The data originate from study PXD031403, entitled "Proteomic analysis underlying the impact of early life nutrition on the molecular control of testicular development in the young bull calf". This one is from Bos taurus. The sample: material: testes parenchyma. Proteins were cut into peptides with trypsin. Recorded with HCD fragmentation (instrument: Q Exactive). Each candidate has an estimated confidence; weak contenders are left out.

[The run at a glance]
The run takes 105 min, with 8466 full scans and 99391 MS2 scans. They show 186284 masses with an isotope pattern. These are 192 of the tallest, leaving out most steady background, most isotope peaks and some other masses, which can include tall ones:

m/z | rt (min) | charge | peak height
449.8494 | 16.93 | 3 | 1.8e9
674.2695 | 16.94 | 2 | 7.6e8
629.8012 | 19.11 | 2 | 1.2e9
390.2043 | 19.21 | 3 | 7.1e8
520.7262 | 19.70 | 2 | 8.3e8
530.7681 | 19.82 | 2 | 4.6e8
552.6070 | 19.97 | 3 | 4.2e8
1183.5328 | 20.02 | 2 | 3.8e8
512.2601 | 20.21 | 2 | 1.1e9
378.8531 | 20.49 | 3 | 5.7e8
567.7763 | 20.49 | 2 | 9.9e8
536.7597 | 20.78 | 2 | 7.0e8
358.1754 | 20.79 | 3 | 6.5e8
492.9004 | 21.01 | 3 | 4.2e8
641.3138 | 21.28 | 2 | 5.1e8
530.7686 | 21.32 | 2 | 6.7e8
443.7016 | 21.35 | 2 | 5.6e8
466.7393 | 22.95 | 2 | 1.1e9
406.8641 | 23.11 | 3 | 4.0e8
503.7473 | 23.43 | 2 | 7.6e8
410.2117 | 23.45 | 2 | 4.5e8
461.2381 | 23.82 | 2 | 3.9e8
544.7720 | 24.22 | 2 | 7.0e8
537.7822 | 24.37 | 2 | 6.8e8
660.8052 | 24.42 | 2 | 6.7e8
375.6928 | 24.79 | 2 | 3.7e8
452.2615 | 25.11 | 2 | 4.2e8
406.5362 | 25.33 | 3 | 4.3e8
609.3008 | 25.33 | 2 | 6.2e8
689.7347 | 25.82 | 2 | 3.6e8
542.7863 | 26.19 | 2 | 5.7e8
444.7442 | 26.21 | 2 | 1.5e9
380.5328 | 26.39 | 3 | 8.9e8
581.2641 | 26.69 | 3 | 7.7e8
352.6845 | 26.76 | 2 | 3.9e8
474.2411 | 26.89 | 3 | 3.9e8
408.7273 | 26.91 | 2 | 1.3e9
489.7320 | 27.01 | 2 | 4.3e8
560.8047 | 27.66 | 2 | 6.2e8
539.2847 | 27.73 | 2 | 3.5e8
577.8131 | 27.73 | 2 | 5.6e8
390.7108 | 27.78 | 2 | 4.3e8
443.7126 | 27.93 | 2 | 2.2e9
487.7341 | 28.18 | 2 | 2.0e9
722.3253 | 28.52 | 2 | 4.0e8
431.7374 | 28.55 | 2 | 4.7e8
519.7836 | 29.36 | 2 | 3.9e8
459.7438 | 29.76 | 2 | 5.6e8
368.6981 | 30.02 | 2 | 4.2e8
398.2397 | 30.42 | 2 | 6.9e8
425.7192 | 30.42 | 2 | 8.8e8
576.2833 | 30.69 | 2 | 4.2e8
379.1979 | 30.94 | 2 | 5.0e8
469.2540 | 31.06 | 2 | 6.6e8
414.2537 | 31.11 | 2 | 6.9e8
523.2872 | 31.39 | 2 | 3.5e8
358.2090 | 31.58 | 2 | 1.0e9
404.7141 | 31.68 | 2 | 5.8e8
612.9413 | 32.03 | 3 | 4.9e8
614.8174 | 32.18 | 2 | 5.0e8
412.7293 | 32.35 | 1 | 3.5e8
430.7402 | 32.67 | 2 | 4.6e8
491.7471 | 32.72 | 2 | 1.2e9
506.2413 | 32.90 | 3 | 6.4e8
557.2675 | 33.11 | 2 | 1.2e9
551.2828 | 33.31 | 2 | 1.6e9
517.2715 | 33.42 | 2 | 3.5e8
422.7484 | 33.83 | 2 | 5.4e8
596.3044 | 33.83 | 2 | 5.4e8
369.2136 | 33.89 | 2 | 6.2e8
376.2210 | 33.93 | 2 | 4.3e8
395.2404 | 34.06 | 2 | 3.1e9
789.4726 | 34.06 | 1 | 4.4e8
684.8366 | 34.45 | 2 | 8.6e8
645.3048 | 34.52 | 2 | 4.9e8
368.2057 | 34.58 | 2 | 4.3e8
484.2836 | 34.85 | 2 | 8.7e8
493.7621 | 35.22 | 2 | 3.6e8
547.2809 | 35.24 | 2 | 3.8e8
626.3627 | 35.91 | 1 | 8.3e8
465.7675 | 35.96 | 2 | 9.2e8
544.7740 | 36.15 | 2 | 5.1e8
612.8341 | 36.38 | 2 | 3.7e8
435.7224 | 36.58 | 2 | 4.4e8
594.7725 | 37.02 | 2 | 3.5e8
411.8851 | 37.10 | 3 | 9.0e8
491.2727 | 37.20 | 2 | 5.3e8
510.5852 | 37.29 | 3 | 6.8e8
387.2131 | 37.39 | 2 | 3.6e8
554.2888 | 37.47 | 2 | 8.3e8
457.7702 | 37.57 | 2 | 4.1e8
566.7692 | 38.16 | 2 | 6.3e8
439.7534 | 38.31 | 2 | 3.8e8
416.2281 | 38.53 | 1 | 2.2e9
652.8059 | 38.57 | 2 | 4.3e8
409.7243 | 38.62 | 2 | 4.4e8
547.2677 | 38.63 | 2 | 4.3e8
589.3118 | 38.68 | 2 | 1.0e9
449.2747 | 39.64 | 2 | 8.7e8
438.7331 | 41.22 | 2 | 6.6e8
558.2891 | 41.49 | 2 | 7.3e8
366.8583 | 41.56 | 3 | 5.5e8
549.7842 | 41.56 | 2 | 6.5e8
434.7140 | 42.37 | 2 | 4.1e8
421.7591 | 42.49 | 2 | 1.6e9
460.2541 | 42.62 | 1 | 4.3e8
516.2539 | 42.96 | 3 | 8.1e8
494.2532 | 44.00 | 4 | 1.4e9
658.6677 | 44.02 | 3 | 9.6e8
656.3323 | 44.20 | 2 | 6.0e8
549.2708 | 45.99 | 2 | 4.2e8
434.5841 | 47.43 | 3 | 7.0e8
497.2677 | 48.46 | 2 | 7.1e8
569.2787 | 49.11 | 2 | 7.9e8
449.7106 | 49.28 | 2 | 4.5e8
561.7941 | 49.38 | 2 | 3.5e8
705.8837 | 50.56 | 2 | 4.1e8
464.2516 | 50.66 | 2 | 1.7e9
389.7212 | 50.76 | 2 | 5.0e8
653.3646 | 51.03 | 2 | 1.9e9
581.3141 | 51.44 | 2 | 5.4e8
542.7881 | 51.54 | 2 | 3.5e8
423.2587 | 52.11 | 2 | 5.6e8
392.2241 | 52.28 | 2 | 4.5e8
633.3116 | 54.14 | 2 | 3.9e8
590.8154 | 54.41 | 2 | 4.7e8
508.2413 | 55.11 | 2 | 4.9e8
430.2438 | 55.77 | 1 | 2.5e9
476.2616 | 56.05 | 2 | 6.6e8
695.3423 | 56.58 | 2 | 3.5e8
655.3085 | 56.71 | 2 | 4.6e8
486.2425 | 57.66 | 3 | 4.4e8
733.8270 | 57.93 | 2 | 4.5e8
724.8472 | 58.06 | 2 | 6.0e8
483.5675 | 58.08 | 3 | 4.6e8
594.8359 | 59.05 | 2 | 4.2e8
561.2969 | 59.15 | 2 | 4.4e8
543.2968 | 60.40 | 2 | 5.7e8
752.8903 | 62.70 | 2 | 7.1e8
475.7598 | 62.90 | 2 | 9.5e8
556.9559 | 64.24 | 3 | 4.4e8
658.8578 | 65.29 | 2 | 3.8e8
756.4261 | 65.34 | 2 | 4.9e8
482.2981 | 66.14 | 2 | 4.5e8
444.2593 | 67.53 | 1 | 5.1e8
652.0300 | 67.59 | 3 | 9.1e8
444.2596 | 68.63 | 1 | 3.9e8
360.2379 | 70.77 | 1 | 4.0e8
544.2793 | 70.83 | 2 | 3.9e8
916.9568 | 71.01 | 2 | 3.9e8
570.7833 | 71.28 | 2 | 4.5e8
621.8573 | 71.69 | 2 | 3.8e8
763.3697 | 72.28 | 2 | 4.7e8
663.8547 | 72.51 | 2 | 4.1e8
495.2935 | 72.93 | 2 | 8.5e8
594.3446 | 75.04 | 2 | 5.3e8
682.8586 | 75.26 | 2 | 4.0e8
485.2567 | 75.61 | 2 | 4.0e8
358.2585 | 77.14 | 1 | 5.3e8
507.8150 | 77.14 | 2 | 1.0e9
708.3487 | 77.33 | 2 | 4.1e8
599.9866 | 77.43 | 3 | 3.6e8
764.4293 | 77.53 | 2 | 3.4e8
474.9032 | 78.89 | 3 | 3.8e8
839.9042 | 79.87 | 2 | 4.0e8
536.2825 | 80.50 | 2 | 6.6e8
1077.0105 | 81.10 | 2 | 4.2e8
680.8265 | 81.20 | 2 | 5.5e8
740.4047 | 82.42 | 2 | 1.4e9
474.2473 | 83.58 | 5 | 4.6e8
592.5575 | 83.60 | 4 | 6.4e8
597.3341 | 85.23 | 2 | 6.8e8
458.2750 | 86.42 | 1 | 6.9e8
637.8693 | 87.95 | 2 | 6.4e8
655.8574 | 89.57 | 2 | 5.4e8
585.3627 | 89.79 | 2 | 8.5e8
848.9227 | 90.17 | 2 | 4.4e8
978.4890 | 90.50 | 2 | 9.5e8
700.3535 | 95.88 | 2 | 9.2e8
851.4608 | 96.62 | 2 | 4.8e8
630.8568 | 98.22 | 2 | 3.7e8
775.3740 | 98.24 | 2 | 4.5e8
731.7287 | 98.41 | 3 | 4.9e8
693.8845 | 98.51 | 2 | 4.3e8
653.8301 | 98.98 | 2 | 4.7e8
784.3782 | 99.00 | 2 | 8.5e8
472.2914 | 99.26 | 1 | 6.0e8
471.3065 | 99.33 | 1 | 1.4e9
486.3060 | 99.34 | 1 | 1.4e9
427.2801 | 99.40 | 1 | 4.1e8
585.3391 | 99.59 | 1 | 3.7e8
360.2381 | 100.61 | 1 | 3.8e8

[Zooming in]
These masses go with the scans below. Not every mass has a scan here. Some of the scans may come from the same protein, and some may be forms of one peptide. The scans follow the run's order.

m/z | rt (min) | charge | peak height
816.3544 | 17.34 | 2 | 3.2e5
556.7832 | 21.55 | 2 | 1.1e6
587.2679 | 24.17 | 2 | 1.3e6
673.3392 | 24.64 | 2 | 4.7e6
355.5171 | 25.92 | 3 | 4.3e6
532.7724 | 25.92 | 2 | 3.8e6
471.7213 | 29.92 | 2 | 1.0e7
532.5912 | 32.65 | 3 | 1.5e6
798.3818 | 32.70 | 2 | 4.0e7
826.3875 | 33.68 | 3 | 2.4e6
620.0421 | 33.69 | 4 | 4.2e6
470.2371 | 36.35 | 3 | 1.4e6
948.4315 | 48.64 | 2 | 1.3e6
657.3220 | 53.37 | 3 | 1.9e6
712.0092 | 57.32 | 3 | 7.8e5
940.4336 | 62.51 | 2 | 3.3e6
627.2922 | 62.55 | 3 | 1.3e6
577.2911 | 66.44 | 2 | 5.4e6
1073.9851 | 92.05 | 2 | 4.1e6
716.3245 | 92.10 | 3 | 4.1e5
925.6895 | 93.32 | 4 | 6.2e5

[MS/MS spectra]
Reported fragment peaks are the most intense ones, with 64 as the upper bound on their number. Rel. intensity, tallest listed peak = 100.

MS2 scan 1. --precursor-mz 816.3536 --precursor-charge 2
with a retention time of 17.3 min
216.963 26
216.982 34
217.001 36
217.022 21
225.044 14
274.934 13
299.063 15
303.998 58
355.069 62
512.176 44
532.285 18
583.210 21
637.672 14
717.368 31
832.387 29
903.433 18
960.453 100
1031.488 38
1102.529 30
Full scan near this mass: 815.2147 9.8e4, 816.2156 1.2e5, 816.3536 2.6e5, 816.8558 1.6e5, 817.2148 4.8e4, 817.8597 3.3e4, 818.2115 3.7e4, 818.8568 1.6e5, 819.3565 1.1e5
Leading candidate: EGGGGGDAAGADGGAGAAASR - 90%
Explained peaks: 532.29 (y6) | 717.37 (y9) | 832.39 (y10) | 903.43 (y11) | 960.45 (y12) | 1031.49 (y13) | 1102.53 (y14) | 512.18 (b7-H2O) | 583.21 (b8-H2O)

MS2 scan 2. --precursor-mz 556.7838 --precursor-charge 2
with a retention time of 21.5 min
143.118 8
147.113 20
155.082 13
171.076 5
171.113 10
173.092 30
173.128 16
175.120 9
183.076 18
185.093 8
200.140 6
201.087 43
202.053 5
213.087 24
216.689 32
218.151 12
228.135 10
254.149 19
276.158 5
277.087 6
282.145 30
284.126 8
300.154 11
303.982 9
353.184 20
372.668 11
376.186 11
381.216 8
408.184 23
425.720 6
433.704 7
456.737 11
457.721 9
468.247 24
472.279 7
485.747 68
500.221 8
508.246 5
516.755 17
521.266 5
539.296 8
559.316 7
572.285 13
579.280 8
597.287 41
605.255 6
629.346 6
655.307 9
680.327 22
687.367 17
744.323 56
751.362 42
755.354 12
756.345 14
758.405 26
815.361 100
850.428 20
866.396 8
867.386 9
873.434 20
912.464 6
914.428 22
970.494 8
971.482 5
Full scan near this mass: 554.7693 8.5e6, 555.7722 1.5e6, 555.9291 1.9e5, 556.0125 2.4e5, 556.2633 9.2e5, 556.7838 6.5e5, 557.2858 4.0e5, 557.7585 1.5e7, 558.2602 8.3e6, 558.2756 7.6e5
Leading candidate: AAPDAGASPVEK - 99%
Explained peaks: 147.11 (y1) | 276.16 (y2) | 472.28 (y4) | 559.32 (y5) | 687.37 (y7) | 758.41 (y8) | 873.43 (y9) | 970.49 (y10) | 485.75 (y10^2) | 521.27 (y11^2) | 408.18 (b5-H2O)

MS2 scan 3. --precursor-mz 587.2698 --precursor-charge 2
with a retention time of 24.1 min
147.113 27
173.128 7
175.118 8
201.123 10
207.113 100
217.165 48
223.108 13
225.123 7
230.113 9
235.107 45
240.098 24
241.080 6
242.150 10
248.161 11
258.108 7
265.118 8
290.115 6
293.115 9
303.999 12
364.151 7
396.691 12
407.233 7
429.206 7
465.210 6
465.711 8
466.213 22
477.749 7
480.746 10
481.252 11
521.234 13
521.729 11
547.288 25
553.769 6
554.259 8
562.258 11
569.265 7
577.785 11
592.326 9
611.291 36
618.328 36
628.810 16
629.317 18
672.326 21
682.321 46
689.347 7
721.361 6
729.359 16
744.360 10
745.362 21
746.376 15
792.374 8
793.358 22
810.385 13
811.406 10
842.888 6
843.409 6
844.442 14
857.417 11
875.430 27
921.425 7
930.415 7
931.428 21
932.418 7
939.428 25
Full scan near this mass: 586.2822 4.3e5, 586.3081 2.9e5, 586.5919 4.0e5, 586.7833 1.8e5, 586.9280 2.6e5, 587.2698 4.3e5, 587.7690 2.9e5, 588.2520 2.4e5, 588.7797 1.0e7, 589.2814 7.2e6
Leading candidate: AYEQAGM[+15.9949]M[+15.9949]LK - 99%
Explained peaks: 147.11 (y1) | 407.23 (y3) | 611.29 (y5) | 682.32 (y6) | 810.39 (y7) | 939.43 (y8) | 235.11 (b2) | 364.15 (b3) | 547.29 (y5-CH4SO) | 618.33 (y6-CH4SO) | 793.36 (y7-NH3) | 875.43 (y8-CH4SO) | 921.43 (y8-H2O) | 207.11 (a2)

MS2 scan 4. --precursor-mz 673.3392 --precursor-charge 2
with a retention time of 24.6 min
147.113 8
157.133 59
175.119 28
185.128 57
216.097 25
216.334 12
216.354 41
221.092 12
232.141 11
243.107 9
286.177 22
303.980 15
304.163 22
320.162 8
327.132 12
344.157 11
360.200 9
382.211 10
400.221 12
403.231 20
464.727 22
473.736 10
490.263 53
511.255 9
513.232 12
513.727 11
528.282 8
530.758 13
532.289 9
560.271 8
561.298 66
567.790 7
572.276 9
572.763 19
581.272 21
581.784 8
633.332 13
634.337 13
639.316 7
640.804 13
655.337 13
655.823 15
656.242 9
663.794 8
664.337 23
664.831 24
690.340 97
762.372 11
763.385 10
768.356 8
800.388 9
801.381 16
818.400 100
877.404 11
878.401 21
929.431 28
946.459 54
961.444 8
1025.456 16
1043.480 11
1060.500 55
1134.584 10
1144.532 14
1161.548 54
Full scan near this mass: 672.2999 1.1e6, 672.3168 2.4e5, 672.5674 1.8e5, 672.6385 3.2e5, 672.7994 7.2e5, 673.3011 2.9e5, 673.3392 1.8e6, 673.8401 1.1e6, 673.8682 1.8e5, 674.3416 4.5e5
Leading candidate: ALTNQQEASVER - 99%
Explained peaks: 175.12 (y1) | 304.16 (y2) | 403.23 (y3) | 490.26 (y4) | 561.30 (y5) | 690.34 (y6) | 818.40 (y7) | 946.46 (y8) | 473.74 (y8^2) | 1060.50 (y9) | 530.76 (y9^2) | 1161.55 (y10) | 581.27 (y10^2) | 185.13 (b2) | 286.18 (b3) | 400.22 (b4) | 528.28 (b5) | 800.39 (y7-H2O) | 801.38 (y7-NH3) | 929.43 (y8-NH3) | 464.73 (y8-H2O^2) | 1043.48 (y9-NH3) | 1144.53 (y10-NH3) | 572.28 (y10-H2O^2) | 572.76 (y10-NH3^2) | 382.21 (b4-H2O) | 511.26 (b5-NH3) | 639.32 (b6-NH3) | 768.36 (b7-NH3) | 157.13 (a2) | 664.34 (precursor-H2O^2) | 664.83 (precursor-NH3^2) | 216.10 (TN internal) | 243.11 (NQ internal) | 344.16 (TNQ internal)
Likely interfering peptide: YGVM[+15.9949]DETTAQGR (2+), giving 221.09 (b2) | 232.14 (y2) | 320.16 (b3) | 360.20 (y3) | 532.29 (y5) | 633.33 (y6) | 762.37 (y7) | 877.40 (y8)

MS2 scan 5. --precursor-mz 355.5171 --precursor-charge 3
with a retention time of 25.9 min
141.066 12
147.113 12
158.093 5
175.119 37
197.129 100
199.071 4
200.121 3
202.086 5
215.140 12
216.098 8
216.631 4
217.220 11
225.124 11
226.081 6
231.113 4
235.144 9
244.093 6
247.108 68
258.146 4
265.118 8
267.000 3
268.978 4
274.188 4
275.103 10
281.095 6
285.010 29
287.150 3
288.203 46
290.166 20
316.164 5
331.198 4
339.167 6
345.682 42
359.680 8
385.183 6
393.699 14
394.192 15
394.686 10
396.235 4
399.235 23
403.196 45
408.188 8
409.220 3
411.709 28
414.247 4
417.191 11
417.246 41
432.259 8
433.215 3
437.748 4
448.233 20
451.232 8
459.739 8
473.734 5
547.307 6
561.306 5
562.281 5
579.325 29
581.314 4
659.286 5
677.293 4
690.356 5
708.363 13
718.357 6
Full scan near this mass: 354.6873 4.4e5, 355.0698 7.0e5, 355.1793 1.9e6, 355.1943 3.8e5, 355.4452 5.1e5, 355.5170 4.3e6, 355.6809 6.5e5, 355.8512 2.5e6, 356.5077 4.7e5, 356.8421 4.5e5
Leading candidate: ELNEFREK - 99%
Explained peaks: 147.11 (y1) | 432.26 (y3) | 216.63 (y3^2) | 579.33 (y4) | 290.17 (y4^2) | 708.36 (y5) | 411.71 (y6^2) | 258.15 (y2-H2O) | 414.25 (y3-H2O) | 561.31 (y4-H2O) | 690.36 (y5-H2O) | 345.68 (y5-H2O^2) | 403.20 (y6-NH3^2) | 459.74 (y7-NH3^2) | 225.12 (b2-H2O) | 339.17 (b3-H2O) | 215.14 (a2)

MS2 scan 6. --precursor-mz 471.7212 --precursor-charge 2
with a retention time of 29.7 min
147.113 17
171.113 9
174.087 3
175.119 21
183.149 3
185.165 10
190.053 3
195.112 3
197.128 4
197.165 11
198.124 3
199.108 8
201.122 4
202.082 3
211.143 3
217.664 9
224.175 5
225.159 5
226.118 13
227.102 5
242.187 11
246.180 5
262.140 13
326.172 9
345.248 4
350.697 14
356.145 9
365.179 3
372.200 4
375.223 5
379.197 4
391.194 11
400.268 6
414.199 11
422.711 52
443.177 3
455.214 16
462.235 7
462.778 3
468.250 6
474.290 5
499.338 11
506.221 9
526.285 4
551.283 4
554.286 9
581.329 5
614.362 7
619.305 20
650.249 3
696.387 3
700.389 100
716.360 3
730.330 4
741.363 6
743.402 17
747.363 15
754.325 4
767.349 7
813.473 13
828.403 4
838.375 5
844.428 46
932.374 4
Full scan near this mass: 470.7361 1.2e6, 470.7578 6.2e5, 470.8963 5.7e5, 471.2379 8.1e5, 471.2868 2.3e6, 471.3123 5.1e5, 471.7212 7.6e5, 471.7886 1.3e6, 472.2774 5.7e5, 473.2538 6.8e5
Leading candidate: NSC[+57.0215]ISSFK - 90%
Explained peaks: 147.11 (y1) | 468.25 (y4) | 581.33 (y5) | 741.36 (y6) | 828.40 (y7) | 202.08 (b2) | 174.09 (a2)
Likely interfering peptide: KLPEEVVK (2+), giving 242.19 (b2) | 246.18 (y2) | 345.25 (y3) | 474.29 (y4) | 700.39 (y6) | 813.47 (y7)

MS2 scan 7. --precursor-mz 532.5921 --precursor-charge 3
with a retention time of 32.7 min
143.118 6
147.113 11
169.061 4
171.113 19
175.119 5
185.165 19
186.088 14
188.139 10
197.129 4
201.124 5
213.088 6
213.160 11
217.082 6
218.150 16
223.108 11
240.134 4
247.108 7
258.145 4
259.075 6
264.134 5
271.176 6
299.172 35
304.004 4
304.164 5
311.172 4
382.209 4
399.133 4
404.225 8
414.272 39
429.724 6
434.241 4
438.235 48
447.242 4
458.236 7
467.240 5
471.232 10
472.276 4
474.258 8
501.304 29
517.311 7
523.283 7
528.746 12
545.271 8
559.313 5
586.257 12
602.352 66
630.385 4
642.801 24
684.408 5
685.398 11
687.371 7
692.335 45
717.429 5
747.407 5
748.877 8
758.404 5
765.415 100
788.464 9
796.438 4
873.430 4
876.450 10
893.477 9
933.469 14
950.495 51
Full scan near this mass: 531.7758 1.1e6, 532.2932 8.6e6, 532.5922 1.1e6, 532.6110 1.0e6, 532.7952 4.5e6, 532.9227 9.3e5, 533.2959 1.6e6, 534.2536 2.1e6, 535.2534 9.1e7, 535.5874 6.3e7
Relative to scan 2, the neutral mass is about 483.20 Da heavier. The peaks in common include that scan's y1, y4, y5, y7, y8 and y9.
Leading candidate: DEPAAAAPDAGASPVEK - 90%
Explained peaks: 147.11 (y1) | 472.28 (y4) | 559.31 (y5) | 687.37 (y7) | 758.40 (y8) | 873.43 (y9) | 258.15 (y2-H2O) | 217.08 (a2)
Likely interfering peptide: LGQYTSPVAK (2+), giving 171.11 (b2) | 218.15 (y2) | 299.17 (b3) | 414.27 (y4) | 501.30 (y5) | 602.35 (y6) | 765.42 (y7) | 893.48 (y8) | 950.50 (y9)

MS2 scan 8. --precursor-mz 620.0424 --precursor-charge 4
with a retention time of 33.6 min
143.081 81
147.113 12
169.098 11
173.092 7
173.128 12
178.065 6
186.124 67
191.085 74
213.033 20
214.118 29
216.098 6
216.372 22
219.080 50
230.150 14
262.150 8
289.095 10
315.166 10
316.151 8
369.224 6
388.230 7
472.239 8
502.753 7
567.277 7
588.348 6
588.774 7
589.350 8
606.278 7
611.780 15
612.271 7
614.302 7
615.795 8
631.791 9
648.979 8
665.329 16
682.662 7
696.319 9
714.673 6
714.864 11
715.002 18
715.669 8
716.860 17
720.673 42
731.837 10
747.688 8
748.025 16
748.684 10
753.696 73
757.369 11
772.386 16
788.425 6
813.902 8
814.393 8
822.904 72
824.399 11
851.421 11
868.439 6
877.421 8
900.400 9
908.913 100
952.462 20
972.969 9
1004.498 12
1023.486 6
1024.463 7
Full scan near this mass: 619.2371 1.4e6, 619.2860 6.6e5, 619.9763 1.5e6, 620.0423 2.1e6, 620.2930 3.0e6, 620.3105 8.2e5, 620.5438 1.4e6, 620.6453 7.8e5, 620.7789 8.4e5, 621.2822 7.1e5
Leading candidate: SMVNTKPEQAEEESEEVREQK - 99%
Explained peaks: 147.11 (y1) | 788.43 (y6) | 1004.50 (y8) | 502.75 (y8^2) | 567.28 (y9^2) | 631.79 (y10^2) | 696.32 (y11^2) | 731.84 (y12^2) | 908.91 (y15^2) | 606.28 (y15^3) | 972.97 (y16^2) | 648.98 (y16^3) | 1023.49 (y17^2) | 682.66 (y17^3) | 720.67 (y18^3) | 753.70 (y19^3) | 219.08 (b2) | 900.40 (y15-NH3^2) | 191.09 (a2) | 186.12 (VN-CO internal) | 214.12 (VN internal) | 216.10 (NT internal) | 230.15 (TK internal) | 315.17 (VNT internal)

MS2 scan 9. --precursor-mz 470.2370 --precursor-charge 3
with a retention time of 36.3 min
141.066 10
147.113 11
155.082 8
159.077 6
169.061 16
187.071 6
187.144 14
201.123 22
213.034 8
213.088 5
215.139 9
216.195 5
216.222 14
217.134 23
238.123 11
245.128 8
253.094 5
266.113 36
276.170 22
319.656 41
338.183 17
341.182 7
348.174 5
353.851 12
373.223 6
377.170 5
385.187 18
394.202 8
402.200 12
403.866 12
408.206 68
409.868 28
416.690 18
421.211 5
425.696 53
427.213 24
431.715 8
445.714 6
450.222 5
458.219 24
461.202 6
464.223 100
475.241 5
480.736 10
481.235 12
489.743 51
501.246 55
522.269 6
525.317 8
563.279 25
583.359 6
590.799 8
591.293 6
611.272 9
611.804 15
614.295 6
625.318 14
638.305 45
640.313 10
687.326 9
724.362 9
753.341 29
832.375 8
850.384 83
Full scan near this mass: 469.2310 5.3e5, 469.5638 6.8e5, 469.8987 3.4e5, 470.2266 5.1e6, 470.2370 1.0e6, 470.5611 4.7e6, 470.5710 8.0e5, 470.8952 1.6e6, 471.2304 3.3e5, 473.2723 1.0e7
Leading candidate: DLHDQFQHQLK - 90%
Explained peaks: 147.11 (y1) | 525.32 (y4) | 522.27 (y8^2) | 590.80 (y9^2) | 394.20 (y9^3) | 201.12 (a2) | 338.18 (a3)

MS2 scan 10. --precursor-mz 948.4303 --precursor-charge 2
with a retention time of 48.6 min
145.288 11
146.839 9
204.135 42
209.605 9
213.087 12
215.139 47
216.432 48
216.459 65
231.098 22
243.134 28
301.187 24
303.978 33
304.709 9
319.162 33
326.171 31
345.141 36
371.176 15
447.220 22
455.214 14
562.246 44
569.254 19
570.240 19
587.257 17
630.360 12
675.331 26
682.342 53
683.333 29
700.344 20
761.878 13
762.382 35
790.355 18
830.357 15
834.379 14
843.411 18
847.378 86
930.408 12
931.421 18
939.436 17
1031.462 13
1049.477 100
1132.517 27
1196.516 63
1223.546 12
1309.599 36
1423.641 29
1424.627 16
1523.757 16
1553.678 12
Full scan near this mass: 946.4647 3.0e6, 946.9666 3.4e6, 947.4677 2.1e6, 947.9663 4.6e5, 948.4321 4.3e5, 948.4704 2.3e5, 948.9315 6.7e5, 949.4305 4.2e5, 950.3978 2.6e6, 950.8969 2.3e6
Leading candidate: EITENLM[+15.9949]TTGDLDQDGK - 99%
Explained peaks: 204.14 (y2) | 319.16 (y3) | 447.22 (y4) | 562.25 (y5) | 675.33 (y6) | 790.36 (y7) | 1196.52 (y11) | 1309.60 (y12) | 1423.64 (y13) | 243.13 (b2) | 587.26 (b5) | 700.34 (b6) | 847.38 (b7) | 1049.48 (b9) | 1132.52 (y11-CH4SO) | 326.17 (b3-H2O) | 455.21 (b4-H2O) | 569.25 (b5-H2O) | 570.24 (b5-NH3) | 682.34 (b6-H2O) | 683.33 (b6-NH3) | 830.36 (b7-NH3) | 930.41 (b8-H2O) | 931.42 (b8-NH3) | 1031.46 (b9-H2O) | 215.14 (a2) | 939.44 (precursor-H2O^2) | 213.09 (TE-H2O internal) | 231.10 (TE internal) | 345.14 (TEN internal)

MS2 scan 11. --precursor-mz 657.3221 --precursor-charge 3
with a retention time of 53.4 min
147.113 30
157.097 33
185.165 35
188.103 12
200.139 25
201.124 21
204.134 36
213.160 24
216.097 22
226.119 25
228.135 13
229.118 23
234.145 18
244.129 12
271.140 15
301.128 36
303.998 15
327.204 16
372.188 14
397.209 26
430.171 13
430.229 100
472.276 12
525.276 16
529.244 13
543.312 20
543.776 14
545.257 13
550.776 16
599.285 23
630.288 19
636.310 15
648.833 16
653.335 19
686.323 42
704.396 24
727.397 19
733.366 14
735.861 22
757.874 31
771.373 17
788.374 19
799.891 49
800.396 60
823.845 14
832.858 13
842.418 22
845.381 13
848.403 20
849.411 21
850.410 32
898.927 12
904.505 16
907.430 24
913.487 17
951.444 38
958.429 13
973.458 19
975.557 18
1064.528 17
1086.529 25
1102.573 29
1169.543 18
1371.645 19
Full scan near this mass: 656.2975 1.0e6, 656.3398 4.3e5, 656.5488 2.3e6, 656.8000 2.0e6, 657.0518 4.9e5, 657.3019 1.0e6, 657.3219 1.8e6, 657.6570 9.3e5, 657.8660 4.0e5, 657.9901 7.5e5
Leading candidate: GVNTGAVGSYIYDKDPEGK - 99%
Explained peaks: 147.11 (y1) | 204.13 (y2) | 430.23 (y4) | 545.26 (y5) | 788.37 (y7) | 951.44 (y8) | 1064.53 (y9) | 1371.65 (y12) | 686.32 (y12^2) | 735.86 (y13^2) | 771.37 (y14^2) | 799.89 (y15^2) | 850.41 (y16^2) | 907.43 (y17^2) | 157.10 (b2) | 271.14 (b3) | 372.19 (b4) | 898.93 (y17-NH3^2) | 226.12 (VGS-H2O internal) | 228.14 (GAV internal) | 244.13 (VGS internal) | 800.40 (y15^2 13C)

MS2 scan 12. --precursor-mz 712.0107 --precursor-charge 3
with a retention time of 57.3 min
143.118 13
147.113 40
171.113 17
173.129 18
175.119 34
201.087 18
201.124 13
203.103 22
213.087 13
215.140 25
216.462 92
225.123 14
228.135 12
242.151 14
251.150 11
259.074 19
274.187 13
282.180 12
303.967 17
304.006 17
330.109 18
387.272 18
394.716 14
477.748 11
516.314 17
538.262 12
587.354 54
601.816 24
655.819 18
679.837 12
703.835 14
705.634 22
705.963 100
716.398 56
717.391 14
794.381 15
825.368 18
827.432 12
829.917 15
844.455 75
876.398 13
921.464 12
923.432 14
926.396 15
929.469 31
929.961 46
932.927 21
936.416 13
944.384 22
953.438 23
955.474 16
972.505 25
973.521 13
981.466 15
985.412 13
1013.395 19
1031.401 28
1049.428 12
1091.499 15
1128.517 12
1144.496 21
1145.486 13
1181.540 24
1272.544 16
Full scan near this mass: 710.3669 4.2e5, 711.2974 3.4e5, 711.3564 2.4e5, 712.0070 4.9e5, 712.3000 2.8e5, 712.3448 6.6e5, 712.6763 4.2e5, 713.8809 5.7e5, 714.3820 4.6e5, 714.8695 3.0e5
Leading candidate: EM[+15.9949]AEERAESLQQEAEVLR - 99%
Explained peaks: 175.12 (y1) | 387.27 (y3) | 516.31 (y4) | 587.35 (y5) | 716.40 (y6) | 844.46 (y7) | 972.51 (y8) | 929.47 (y16^2) | 1049.43 (b9) | 827.43 (y7-NH3) | 955.47 (y8-NH3) | 477.75 (y8-H2O^2) | 213.09 (b2-CH4SO) | 259.07 (b2-H2O) | 330.11 (b3-H2O) | 944.38 (b8-H2O) | 1031.40 (b9-H2O) | 1144.50 (b10-H2O) | 1145.49 (b10-NH3) | 1272.54 (b11-H2O)

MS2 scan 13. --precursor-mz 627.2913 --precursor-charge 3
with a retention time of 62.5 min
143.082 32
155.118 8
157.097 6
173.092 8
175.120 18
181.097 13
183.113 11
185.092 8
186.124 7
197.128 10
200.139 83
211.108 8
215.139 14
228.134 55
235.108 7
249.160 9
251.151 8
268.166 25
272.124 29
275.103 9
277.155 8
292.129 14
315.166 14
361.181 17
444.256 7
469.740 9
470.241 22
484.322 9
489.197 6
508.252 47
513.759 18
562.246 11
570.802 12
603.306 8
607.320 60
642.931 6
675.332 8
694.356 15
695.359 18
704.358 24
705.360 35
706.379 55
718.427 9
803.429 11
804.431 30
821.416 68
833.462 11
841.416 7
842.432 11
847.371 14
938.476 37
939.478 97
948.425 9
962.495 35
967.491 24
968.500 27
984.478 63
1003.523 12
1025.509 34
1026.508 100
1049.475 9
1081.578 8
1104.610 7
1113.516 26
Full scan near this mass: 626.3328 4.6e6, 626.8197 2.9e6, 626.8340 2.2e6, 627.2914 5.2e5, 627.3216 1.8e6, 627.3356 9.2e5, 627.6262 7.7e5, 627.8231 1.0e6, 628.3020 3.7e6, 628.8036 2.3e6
Leading candidate: EITENLMTTGDLDQDGK - 90%
Explained peaks: 562.25 (y5) | 675.33 (y6) | 847.37 (y8) | 948.43 (y9) | 1049.48 (y10) | 186.12 (y2-H2O) | 215.14 (a2)
Likely interfering peptide: NISPFSYTAPR (2+), giving 175.12 (y1) | 228.13 (b2) | 315.17 (b3) | 444.26 (y4) | 607.32 (y5) | 694.36 (y6) | 841.42 (y7) | 938.48 (y8) | 1025.51 (y9)

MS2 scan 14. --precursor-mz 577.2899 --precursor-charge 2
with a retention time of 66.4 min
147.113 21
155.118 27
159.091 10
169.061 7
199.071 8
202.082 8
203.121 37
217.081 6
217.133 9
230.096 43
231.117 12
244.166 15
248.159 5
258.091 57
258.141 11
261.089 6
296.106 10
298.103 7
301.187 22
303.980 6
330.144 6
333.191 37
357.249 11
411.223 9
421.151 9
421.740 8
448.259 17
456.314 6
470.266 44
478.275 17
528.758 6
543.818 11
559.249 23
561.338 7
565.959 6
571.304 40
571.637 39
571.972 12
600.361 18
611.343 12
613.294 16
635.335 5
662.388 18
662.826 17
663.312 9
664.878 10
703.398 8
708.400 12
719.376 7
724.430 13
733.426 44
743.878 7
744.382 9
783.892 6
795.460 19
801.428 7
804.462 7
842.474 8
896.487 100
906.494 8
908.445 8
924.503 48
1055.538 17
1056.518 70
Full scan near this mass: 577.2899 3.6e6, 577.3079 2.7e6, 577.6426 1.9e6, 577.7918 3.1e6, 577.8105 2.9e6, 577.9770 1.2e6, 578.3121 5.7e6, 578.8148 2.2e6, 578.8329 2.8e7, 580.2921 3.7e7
Leading candidate: PC[+57.0215]YATLFGPK - 99%
Explained peaks: 147.11 (y1) | 244.17 (y2) | 301.19 (y3) | 448.26 (y4) | 561.34 (y5) | 662.39 (y6) | 733.43 (y7) | 896.49 (y8) | 1056.52 (y9) | 528.76 (y9^2) | 258.09 (b2) | 421.15 (b3) | 230.10 (a2)

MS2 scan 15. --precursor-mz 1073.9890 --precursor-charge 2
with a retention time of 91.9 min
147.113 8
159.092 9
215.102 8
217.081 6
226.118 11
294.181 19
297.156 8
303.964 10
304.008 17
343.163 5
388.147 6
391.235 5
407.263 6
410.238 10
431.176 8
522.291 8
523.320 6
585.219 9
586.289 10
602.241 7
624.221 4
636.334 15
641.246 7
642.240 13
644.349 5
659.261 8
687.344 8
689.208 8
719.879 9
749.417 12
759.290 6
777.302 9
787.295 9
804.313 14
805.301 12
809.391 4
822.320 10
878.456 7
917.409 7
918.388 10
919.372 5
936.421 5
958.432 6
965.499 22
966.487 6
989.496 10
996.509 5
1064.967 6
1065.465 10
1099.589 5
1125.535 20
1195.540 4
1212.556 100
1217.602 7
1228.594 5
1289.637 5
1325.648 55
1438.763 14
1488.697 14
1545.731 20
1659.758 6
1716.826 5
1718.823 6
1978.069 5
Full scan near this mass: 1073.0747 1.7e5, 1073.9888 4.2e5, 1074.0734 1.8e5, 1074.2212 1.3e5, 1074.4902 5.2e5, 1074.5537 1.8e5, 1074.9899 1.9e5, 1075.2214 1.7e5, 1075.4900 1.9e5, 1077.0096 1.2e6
Leading candidate: VDTDGNGYISC[+57.0215]SELNDLFK - 99%
Explained peaks: 147.11 (y1) | 294.18 (y2) | 407.26 (y3) | 522.29 (y4) | 636.33 (y5) | 749.42 (y6) | 878.46 (y7) | 965.50 (y8) | 1125.54 (y9) | 1212.56 (y10) | 1325.65 (y11) | 1488.70 (y12) | 1545.73 (y13) | 1659.76 (y14) | 215.10 (b2) | 431.18 (b4) | 602.24 (b6) | 659.26 (b7) | 822.32 (b8) | 1195.54 (y10-NH3) | 958.43 (y17-NH3^2) | 585.22 (b6-NH3) | 641.25 (b7-H2O) | 642.24 (b7-NH3) | 804.31 (b8-H2O) | 805.30 (b8-NH3) | 917.41 (b9-H2O) | 918.39 (b9-NH3) | 1064.97 (precursor-H2O^2) | 1065.47 (precursor-NH3^2) | 217.08 (DT internal) | 343.16 (LND internal) | 388.15 (TDGN internal)

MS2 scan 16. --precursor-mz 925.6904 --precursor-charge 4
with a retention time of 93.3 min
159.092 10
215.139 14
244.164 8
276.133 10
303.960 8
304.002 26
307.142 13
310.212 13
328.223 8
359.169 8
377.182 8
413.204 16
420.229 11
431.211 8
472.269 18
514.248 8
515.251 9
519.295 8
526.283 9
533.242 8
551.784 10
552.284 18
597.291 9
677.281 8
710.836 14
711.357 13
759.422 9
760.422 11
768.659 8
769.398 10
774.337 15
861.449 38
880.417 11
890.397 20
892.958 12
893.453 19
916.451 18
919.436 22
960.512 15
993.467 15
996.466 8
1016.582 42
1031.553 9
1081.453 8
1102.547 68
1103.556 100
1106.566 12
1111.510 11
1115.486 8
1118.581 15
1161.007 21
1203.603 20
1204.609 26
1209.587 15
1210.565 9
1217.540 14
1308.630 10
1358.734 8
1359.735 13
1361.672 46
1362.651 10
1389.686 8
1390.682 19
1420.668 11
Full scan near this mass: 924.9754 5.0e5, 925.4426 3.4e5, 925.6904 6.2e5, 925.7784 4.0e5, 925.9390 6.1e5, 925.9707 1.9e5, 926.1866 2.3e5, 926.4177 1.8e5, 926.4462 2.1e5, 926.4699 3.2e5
Leading candidate: ALENDPDC[+57.0215]RHVIPM[+15.9949]DPNTNDLFSAVGDGIVLC[+57.0215]K isolated at M+1 - 70%; ALENDPDC[+57.0215]RHVIP[+15.9949]MDPNTNDLFSAVGDGIVLC[+57.0215]K isolated at M+1 - 15%
The site of the modification is ambiguous.
Explained peaks (top candidate): 307.14 (y2) | 420.23 (y3) | 519.30 (y4) | 861.45 (y8) | 960.51 (y9) | 1031.55 (y10) | 1118.58 (y11) | 1420.67 (b12) | 710.84 (b12^2) | 890.40 (b15^2) | 1161.01 (b20^2) | 774.34 (b20^3) | 1217.54 (b21^2)

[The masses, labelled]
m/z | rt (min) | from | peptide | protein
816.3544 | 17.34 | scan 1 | EGGGGGDAAGADGGAGAAASR | KSR1
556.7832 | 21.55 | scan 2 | AAPDAGASPVEK | MARCKS
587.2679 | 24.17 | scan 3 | AYEQAGM[+15.9949]M[+15.9949]LK | NAPG
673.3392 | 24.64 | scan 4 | ALTNQQEASVER | DCTN1
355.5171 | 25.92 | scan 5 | ELNEFREK | PFDN2
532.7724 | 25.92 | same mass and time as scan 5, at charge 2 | ELNEFREK | PFDN2
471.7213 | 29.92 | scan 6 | NSC[+57.0215]ISSFK | LCP1
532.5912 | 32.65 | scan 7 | DEPAAAAPDAGASPVEK | MARCKS
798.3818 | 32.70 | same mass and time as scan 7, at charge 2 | DEPAAAAPDAGASPVEK | MARCKS
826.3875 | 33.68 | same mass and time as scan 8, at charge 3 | SMVNTKPEQAEEESEEVREQK | CDC37
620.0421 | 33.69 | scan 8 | SMVNTKPEQAEEESEEVREQK | CDC37
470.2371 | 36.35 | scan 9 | DLHDQFQHQLK | VPS11
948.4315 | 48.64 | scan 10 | EITENLM[+15.9949]TTGDLDQDGK | LCP1
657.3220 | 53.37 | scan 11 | GVNTGAVGSYIYDKDPEGK | CRIP2
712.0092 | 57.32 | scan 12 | EM[+15.9949]AEERAESLQQEAEVLR | DCTN1
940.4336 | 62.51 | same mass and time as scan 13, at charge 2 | EITENLMTTGDLDQDGK | LCP1
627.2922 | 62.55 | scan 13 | EITENLMTTGDLDQDGK | LCP1
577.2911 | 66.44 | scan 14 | PC[+57.0215]YATLFGPK | CRIP2
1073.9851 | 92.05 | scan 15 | VDTDGNGYISC[+57.0215]SELNDLFK | LCP1
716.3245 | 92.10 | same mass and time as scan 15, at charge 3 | VDTDGNGYISC[+57.0215]SELNDLFK | LCP1
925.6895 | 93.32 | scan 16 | ALENDPDC[+57.0215]RHVIPM[+15.9949]DPNTNDLFSAVGDGIVLC[+57.0215]K isolated at M+1 (site uncertain) | LCP1

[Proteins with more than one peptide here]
- Scans 2 and 7: 2 peptides of Myristoylated alanine-rich C-kinase substrate (MARCKS, P12624). These scans cover residues 88-104 of its 333 residues.
- Scans 4 and 12: 2 peptides of Dynactin subunit 1 (DCTN1, A5PKJ3). These scans cover residues 275-292 and 496-507 of its 1239 residues.
- Scans 6, 10, 13, 15 and 16: 4 peptides of Lymphocyte cytosolic protein 1 (LCP1, A0A3Q1LSN0). These scans cover residues 21-39, 52-68, 133-165 and 544-551 of its 636 residues.
- Scans 11 and 14: 2 peptides of Cysteine-rich protein 2 (CRIP2, Q0VFX8). These scans cover residues 56-65 and 187-205 of its 208 residues.